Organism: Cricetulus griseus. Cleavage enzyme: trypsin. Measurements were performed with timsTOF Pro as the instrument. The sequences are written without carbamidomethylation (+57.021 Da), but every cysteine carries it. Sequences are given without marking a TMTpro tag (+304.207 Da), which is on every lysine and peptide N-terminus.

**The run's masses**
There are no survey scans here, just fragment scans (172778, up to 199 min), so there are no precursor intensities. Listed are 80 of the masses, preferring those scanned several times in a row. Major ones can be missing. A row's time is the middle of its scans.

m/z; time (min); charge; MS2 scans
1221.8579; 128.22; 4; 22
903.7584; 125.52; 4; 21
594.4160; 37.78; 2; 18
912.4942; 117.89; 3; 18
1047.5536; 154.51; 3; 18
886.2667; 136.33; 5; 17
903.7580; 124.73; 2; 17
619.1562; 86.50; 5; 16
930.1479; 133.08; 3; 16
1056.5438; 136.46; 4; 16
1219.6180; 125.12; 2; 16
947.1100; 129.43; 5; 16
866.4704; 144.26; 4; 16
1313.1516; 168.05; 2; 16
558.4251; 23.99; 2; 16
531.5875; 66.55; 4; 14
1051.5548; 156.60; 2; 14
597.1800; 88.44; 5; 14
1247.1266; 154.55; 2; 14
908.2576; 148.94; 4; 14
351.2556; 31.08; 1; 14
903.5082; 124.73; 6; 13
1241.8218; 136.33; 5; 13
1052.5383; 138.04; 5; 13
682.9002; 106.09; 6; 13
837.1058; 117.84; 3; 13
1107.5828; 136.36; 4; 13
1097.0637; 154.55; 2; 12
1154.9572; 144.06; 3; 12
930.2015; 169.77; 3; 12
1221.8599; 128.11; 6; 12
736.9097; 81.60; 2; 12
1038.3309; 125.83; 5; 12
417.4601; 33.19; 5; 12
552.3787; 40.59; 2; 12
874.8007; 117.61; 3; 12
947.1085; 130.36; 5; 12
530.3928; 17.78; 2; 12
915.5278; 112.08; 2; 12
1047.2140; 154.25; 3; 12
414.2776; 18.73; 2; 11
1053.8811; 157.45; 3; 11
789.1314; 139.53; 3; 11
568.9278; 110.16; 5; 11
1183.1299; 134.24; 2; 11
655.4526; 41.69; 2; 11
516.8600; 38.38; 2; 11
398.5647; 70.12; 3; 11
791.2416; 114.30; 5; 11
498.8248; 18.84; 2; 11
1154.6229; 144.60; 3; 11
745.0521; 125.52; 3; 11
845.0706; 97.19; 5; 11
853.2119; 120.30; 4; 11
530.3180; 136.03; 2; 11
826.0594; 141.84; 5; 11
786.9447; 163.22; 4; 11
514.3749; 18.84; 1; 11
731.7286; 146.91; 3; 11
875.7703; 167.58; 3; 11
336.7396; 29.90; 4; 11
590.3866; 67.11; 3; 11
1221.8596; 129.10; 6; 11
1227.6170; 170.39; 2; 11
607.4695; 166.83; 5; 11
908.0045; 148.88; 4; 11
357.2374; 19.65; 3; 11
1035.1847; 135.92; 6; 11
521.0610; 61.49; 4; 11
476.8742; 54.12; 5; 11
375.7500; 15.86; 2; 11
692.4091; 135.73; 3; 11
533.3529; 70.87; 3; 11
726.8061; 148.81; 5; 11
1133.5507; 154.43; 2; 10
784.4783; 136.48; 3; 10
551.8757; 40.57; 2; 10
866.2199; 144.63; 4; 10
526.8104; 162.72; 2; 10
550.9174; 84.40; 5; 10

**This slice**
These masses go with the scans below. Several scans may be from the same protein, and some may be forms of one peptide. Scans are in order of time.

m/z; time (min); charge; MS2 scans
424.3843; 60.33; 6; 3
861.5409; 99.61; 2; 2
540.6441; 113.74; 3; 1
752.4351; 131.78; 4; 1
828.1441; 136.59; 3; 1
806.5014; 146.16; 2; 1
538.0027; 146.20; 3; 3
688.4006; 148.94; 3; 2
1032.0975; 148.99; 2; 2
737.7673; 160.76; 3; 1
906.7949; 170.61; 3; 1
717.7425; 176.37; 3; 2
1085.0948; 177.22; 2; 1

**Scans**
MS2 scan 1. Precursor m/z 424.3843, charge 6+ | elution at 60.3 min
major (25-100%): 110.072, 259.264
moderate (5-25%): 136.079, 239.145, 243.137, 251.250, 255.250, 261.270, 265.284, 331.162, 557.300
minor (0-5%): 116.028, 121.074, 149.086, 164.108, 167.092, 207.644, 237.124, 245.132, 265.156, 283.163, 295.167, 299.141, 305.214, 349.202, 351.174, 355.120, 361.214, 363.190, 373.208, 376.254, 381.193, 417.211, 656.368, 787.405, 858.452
What each peak is: {"Imm-H": 110.072, "cleaved tag": 305.214, "int GHC": 355.120, "b2": 557.300, "b3": 656.368, "b4": 787.405, "b5": 858.452}
Candidate: HDVMAHVHTFGHCCPK
Assignment confidence: 90%
Source protein: Adenylosuccinate lyase (ADSL, D0UZH8)

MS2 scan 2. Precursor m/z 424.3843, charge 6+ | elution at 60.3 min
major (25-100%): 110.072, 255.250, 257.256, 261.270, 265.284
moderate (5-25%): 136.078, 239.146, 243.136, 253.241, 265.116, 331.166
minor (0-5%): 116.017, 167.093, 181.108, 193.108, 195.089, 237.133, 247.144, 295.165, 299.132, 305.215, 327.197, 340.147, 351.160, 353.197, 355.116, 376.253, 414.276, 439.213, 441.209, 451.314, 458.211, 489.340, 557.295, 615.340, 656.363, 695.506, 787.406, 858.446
The same precursor as scan 1 and at about the same time. The peaks in common include scan 1's b2, b3, b4 and b5.
What each peak is: {"Imm-H": 110.072, "int GHC": 355.116, "a1": 414.276, "y1": 451.314, "b2": 557.295, "b3": 656.363, "b4": 787.406, "b5": 858.446}
Candidate: HDVMAHVHTFGHCCPK
Assignment confidence: 90%
Source protein: Adenylosuccinate lyase (ADSL, D0UZH8)

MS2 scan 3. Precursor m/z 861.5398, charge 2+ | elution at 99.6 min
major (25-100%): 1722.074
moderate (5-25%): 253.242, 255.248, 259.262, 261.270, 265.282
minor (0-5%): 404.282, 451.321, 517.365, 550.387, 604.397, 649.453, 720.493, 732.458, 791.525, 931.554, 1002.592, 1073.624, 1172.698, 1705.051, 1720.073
What each peak is: {"b1": 404.282, "y1": 451.321, "b2": 517.365, "y2": 550.387, "b3": 604.397, "y3": 649.453, "y4": 720.493, "b4": 732.458, "y5": 791.525, "b6": 931.554, "b7": 1002.592, "b8": 1073.624, "b9": 1172.698, "p": 1722.074}
Candidate: VLSQQAAAVVK
Assignment confidence: 90%
Source protein: Adenylosuccinate lyase (ADSL, D0UZH8)

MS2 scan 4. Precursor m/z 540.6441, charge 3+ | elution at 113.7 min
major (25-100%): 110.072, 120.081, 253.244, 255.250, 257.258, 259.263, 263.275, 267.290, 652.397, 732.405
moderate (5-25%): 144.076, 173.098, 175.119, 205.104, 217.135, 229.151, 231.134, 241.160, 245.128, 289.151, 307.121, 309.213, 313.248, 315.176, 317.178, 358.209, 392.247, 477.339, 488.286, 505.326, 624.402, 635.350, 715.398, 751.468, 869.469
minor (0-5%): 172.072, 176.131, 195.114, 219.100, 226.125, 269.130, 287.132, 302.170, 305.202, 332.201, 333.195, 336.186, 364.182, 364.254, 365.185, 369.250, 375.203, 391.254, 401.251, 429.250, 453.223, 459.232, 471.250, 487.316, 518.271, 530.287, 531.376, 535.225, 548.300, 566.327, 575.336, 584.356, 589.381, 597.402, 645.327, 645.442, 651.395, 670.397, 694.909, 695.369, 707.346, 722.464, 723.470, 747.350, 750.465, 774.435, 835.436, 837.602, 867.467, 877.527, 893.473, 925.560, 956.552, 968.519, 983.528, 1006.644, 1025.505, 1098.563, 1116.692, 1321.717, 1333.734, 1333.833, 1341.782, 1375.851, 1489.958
What each peak is: {"Imm-H": 110.072, "Imm-F": 120.081, "y1": 175.119, "y2-NH3": 287.132, "a1": 364.254, "y3": 375.203, "b1": 392.247, "int PFLA": 429.250, "y4-NH3": 471.250, "a2": 477.339, "b2-H2O": 487.316, "y4": 488.286, "b2": 505.326, "a3": 624.402, "y5": 635.350, "b3": 652.397, "a4": 723.470, "y6": 732.405, "b4": 751.468, "y7": 869.469, "y8": 968.519, "y9-NH3": 1098.563}
Candidate: SLFVHPFLAER
Assignment confidence: 99%
Source protein: Ubiquitin conjugation factor E4 (Ube4a, G3I5R8)

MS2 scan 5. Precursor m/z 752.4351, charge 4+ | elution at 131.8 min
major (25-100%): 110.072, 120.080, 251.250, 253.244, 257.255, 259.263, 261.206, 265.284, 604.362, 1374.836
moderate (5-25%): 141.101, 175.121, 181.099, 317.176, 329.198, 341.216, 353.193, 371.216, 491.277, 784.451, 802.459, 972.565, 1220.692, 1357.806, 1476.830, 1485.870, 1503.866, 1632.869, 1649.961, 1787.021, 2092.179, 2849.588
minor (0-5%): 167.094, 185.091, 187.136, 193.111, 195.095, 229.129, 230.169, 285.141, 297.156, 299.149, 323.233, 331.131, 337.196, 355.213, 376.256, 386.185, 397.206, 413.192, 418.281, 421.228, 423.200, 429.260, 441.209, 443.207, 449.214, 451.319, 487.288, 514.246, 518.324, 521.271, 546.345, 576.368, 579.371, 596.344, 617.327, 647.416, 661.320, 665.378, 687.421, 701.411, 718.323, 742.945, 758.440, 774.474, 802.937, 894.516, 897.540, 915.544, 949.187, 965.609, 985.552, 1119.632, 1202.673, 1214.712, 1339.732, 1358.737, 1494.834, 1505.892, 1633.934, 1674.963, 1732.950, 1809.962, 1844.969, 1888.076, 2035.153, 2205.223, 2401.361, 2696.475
What each peak is: {"Imm-H": 110.072, "Imm-F": 120.080, "y1": 175.121, "int QPA": 297.156, "b1": 376.256, "int HFQ": 413.192, "b2": 491.277, "a3": 576.368, "y13+++": 596.344, "b3": 604.362, "int PTLGFT": 617.327, "y3-NH3": 647.416, "b4": 701.411, "y11-H2O++": 742.945, "b5-H2O": 784.451, "b5": 802.459, "b6-H2O": 897.540, "b6": 915.544, "y6": 965.609, "b7": 972.565, "b8": 1119.632, "b9-H2O": 1202.673, "b9": 1220.692, "b10-H2O": 1339.732, "y10-NH3": 1357.806, "y10": 1374.836, "y11-NH3": 1485.870, "b12": 1632.869, "y12": 1649.961, "y13": 1787.021, "y14": 1888.076, "y15": 2035.153, "y16": 2092.179, "y17": 2205.223}
Candidate: ADLPTLGFTHFQPAQLTTVGKR
Assignment confidence: 99%
Source protein: Adenylosuccinate lyase (ADSL, D0UZH8)

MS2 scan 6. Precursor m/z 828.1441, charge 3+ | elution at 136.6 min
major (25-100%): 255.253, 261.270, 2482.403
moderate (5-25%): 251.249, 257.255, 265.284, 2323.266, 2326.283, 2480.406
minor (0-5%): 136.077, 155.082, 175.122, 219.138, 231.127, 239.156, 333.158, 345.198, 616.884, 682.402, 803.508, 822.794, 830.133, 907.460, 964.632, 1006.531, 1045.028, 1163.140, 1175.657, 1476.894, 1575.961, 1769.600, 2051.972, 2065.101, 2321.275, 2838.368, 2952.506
What each peak is: {"y1": 175.122, "b6++": 616.884, "b7++": 682.402, "y8": 907.460, "b3": 964.632, "y9": 1006.531, "b8": 1476.894, "b9": 1575.961, "y16": 2065.101, "p": 2482.403}
Candidate: INKPGNMIVAFSNLAER
Assignment confidence: 90%
Source protein: Ubiquitin conjugation factor E4 (Ube4a, G3I5R8)

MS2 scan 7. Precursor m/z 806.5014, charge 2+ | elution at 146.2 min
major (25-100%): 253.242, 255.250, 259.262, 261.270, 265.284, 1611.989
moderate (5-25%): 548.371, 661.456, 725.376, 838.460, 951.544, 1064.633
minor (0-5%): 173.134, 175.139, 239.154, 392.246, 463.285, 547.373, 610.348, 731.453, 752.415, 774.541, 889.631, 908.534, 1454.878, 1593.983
What each peak is: {"b1": 392.246, "b2": 463.285, "y2": 548.371, "b3": 610.348, "y3": 661.456, "b4": 725.376, "y4": 774.541, "b5": 838.460, "b6": 951.544, "b7": 1064.633, "p": 1611.989}
Candidate: SAFDLLLPK
Assignment confidence: 99%
Source protein: Adenylosuccinate lyase (ADSL, D0UZH8)

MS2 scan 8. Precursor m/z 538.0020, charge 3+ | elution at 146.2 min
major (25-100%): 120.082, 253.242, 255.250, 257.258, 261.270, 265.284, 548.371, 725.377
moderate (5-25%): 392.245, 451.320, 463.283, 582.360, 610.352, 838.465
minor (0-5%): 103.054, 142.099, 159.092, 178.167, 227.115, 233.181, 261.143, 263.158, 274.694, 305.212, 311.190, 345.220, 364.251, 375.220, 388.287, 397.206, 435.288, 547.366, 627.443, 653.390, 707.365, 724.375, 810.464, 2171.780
The same neutral mass as scan 7, at another charge and at about the same time. Recurring here: scan 7's b1, b2, b3, b4, b5 and y2.
What each peak is: {"Imm-F": 120.082, "y2++": 274.694, "cleaved tag": 305.212, "a1": 364.251, "b1": 392.245, "a2": 435.288, "y1": 451.320, "b2": 463.283, "y2": 548.371, "a3": 582.360, "b3": 610.352, "b4-H2O": 707.365, "b4": 725.377, "a5": 810.464, "b5": 838.465}
Candidate: SAFDLLLPK
Assignment confidence: 99%
Source protein: Adenylosuccinate lyase (ADSL, D0UZH8)

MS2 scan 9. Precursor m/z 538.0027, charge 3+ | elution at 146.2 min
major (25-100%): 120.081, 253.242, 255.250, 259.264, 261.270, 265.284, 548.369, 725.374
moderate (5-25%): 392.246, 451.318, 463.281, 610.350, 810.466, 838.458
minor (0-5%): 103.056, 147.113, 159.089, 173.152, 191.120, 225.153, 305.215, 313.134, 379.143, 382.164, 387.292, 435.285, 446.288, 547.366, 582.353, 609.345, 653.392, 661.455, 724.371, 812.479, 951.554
Same neutral mass as scan 7, at another charge and at about the same time. Recurring here: scan 7's b1, b2, b3, b4, b5, y2 and y3.
What each peak is: {"Imm-F": 120.081, "cleaved tag": 305.215, "b1": 392.246, "a2": 435.285, "y1": 451.318, "b2": 463.281, "y2": 548.369, "a3": 582.353, "b3": 610.350, "y3": 661.455, "b4": 725.374, "a5": 810.466, "b5": 838.458}
Candidate: SAFDLLLPK
Assignment confidence: 99%
Source protein: Adenylosuccinate lyase (ADSL, D0UZH8)

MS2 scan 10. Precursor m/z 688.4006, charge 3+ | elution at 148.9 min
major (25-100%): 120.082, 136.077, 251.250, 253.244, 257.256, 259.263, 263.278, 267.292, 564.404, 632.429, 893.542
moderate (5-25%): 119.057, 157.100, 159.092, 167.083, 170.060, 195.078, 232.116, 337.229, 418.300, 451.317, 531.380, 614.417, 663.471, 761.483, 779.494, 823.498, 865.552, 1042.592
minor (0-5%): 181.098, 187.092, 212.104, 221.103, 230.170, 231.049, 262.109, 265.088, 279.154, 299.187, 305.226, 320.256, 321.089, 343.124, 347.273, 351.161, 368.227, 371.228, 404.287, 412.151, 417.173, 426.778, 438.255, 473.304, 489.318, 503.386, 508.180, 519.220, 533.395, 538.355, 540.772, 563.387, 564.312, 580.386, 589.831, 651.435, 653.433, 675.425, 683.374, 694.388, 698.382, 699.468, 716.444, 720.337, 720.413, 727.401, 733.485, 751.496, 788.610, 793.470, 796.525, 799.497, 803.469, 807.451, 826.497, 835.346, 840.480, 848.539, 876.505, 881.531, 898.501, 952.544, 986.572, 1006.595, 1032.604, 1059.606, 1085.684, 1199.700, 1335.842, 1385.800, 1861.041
What each peak is: {"Imm-F": 120.082, "Imm-Y": 136.077, "b1": 418.300, "y1": 451.317, "a2": 503.386, "b2": 531.380, "y2": 564.404, "b3-H2O": 614.417, "b3": 632.429, "y3": 663.471, "int PSYCVL": 720.337, "b4-H2O": 761.483, "b4": 779.494, "y4": 823.498, "b5-NH3": 876.505, "b5": 893.542, "y5": 986.572, "b7-H2O": 1059.606}
Candidate: LLTFNPSYCVLK
Assignment confidence: 99%
Source protein: Ubiquitin conjugation factor E4 (Ube4a, G3I5R8)

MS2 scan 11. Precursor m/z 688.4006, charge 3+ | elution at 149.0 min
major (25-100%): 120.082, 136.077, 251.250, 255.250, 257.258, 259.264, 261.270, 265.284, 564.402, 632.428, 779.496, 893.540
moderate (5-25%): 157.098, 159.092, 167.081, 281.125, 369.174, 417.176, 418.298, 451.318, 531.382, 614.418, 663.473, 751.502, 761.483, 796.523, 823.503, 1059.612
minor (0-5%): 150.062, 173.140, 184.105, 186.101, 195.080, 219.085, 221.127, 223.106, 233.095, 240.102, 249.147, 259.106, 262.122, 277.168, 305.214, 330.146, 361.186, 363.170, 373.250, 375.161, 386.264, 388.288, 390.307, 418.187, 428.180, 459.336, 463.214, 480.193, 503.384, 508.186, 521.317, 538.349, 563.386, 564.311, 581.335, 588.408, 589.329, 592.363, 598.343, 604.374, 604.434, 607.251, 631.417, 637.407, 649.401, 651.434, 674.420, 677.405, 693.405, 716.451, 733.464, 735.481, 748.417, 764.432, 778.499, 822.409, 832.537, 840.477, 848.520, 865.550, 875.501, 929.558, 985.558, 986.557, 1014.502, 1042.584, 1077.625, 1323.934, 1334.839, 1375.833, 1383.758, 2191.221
The same precursor as scan 10 and at about the same time. Recurring here: scan 10's b3, b4, b5, y1, y2, y3, y4 and y5.
What each peak is: {"Imm-F": 120.082, "Imm-Y": 136.077, "cleaved tag": 305.214, "a1": 390.307, "b1": 418.298, "y1": 451.318, "a2": 503.384, "int PSYC": 508.186, "b2": 531.382, "y2": 564.402, "a3": 604.434, "int PSYCV": 607.251, "b3-H2O": 614.418, "b3": 632.428, "y3": 663.473, "a4": 751.502, "b4-H2O": 761.483, "b4": 779.496, "y4": 823.503, "a5": 865.550, "b5": 893.540, "y5": 986.557, "b7-H2O": 1059.612, "b7": 1077.625}
Candidate: LLTFNPSYCVLK
Assignment confidence: 99%
Source protein: Ubiquitin conjugation factor E4 (Ube4a, G3I5R8)

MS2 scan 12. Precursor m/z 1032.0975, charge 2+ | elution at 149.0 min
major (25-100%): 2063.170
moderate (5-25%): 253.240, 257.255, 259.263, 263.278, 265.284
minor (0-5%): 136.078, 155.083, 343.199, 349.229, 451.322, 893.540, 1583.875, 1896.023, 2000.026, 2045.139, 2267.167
What each peak is: {"Imm-Y": 136.078, "y1": 451.322, "b5": 893.540}
Candidate: LLTFNPSYCVLK
Assignment confidence: 60%
Source protein: Ubiquitin conjugation factor E4 (Ube4a, G3I5R8), if the peptide is right

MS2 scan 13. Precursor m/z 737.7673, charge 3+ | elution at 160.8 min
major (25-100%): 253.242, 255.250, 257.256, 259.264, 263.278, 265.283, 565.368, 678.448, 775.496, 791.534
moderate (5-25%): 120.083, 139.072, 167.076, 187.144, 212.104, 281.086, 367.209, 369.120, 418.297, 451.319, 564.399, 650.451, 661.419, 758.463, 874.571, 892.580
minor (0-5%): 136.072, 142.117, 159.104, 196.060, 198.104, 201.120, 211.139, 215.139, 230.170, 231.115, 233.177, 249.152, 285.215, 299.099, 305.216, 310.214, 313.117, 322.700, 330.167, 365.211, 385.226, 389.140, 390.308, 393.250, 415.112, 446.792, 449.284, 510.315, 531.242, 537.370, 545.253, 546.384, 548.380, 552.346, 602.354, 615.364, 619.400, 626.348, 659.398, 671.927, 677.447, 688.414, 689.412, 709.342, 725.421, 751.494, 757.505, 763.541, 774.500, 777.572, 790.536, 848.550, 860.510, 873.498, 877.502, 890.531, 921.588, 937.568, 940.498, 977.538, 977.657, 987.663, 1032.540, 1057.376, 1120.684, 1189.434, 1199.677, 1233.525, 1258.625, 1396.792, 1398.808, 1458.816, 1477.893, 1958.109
What each peak is: {"Imm-F": 120.083, "cleaved tag": 305.216, "int TLD": 330.167, "b1": 418.297, "y1": 451.319, "a2": 537.370, "y2": 564.399, "b2": 565.368, "a3": 650.451, "y3-NH3": 661.419, "b3": 678.448, "y4-NH3": 758.463, "a4": 763.541, "y4": 775.496, "b4": 791.534, "y5-NH3": 873.498, "b5-H2O": 874.571, "y5": 890.531, "b5": 892.580, "b6-H2O": 987.663, "b7": 1120.684}
Candidate: IFLITLDNSDPNLK
Assignment confidence: 99%
Source protein: Ubiquitin conjugation factor E4 (Ube4a, G3I5R8)

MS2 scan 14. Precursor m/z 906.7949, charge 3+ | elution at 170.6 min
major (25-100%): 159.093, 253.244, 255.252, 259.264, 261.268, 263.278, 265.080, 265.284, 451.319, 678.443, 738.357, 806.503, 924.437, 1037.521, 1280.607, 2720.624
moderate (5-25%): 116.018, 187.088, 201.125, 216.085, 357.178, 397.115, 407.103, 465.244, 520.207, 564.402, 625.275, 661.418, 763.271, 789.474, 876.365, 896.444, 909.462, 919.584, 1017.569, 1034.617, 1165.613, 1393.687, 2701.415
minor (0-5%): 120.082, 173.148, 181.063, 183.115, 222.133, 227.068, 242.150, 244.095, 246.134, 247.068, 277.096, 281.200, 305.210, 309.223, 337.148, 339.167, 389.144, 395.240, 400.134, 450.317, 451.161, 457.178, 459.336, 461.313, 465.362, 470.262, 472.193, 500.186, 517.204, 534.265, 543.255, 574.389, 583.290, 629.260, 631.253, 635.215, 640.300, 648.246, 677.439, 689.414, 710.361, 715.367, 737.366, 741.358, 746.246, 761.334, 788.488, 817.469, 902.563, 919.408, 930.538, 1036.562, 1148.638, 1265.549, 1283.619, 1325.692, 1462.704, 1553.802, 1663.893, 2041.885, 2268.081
What each peak is: {"Imm-W": 159.093, "int IQ": 242.150, "int IQD": 357.178, "y4-NH3++": 395.240, "int CMD": 407.103, "y1": 451.319, "b1": 465.244, "int IQDL": 470.262, "int QDLC": 517.204, "int WIQD": 543.255, "y2": 564.402, "b2": 625.275, "y3-NH3": 661.418, "y3": 678.443, "a3": 710.361, "b3": 738.357, "y4-H2O": 788.488, "y4-NH3": 789.474, "y4": 806.503, "a4": 896.444, "y5-NH3": 902.563, "y5": 919.584, "b4": 924.437, "y6": 1034.617, "b5": 1037.521, "y7-NH3": 1148.638, "b7": 1280.607, "y8": 1325.692, "b8": 1393.687, "y10": 1553.802}
Candidate: CCLWIQDLCMDLQNLK
Assignment confidence: 99%
Source protein: Adenylosuccinate lyase (ADSL, D0UZH8)

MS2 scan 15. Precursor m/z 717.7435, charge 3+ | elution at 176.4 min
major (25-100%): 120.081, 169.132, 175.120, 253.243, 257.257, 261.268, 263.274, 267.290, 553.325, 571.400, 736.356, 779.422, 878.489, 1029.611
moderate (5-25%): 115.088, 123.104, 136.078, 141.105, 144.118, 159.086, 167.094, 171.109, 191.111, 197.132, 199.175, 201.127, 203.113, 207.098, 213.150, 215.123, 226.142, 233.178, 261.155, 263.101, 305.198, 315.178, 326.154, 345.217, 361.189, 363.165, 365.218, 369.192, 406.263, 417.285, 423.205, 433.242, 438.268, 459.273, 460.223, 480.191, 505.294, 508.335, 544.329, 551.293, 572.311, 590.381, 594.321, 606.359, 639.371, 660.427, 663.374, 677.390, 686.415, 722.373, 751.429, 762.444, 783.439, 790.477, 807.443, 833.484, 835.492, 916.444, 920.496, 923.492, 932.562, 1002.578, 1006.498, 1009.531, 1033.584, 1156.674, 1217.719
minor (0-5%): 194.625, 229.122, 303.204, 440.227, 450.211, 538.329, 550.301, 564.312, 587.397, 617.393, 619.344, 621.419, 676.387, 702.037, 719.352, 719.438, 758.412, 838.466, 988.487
What each peak is: {"Imm-F": 120.081, "y1": 175.120, "b1": 406.263, "b2": 553.325, "y5": 571.400, "int PVFDI": 572.311, "y6": 686.415, "y13++": 751.429, "b4": 779.422, "y7": 833.484, "b5": 878.489, "y8": 932.562, "b6": 1009.531, "y9": 1029.611}
Candidate: TFPEVMIPVFDILLGR
Assignment confidence: 99%
Source protein: Ubiquitin conjugation factor E4 (Ube4a, G3I5R8)

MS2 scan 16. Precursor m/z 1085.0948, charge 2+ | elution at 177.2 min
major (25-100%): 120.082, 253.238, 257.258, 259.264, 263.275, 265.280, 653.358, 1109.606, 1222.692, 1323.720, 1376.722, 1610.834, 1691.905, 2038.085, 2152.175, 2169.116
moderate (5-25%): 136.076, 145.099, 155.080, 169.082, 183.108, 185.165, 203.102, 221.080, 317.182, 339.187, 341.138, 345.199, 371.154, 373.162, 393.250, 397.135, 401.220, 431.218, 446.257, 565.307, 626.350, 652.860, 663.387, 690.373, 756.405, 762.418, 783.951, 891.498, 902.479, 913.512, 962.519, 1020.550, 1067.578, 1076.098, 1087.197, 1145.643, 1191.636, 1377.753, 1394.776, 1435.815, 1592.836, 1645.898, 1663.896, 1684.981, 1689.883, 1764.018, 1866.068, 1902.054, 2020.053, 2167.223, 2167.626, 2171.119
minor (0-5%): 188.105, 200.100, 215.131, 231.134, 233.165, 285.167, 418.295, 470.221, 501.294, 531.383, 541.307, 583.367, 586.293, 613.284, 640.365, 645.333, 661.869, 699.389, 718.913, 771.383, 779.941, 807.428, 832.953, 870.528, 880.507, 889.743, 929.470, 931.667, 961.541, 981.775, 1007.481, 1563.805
What each peak is: {"Imm-F": 120.082, "b1": 418.295, "b5": 891.498, "b6": 962.519, "p-H2O++": 1076.098, "b7": 1109.606, "b8": 1222.692, "b9": 1323.720, "b10": 1394.776, "b12-H2O": 1592.836, "b12": 1610.834, "b13-H2O": 1691.905, "b16-H2O": 2020.053, "b16": 2038.085}
Candidate: ICLAEAFLTADTVLNTL
Assignment confidence: 98%
Source protein: Adenylosuccinate lyase (ADSL, D0UZH8)

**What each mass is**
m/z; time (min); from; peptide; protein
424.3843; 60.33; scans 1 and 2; HDVMAHVHTFGHCCPK; ADSL
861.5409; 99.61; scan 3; VLSQQAAAVVK; ADSL
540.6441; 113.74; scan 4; SLFVHPFLAER; Ube4a
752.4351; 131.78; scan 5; ADLPTLGFTHFQPAQLTTVGKR; ADSL
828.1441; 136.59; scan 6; INKPGNMIVAFSNLAER; Ube4a
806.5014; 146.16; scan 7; SAFDLLLPK; ADSL
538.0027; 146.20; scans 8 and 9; SAFDLLLPK; ADSL
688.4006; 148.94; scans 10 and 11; LLTFNPSYCVLK; Ube4a
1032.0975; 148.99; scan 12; LLTFNPSYCVLK (uncertain); Ube4a, if the peptide is right
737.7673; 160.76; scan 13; IFLITLDNSDPNLK; Ube4a
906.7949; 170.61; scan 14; CCLWIQDLCMDLQNLK; ADSL
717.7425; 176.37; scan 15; TFPEVMIPVFDILLGR; Ube4a
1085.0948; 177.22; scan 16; ICLAEAFLTADTVLNTL; ADSL

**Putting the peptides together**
- Scans 1, 2, 3, 5, 7, 8, 9, 14 and 16: 6 peptides of Adenylosuccinate lyase (ADSL, D0UZH8). These scans cover residues 86-101, 126-134, 150-187, 339-355 and 405-415 of its 484 residues.
- Scans 4, 6, 10, 11, 13 and 15: 5 peptides of Ubiquitin conjugation factor E4 (Ube4a, G3I5R8). These scans cover residues 91-104, 264-279, 457-468, 866-876 and 954-970 of its 1066 residues. Scan 12 may belong here too.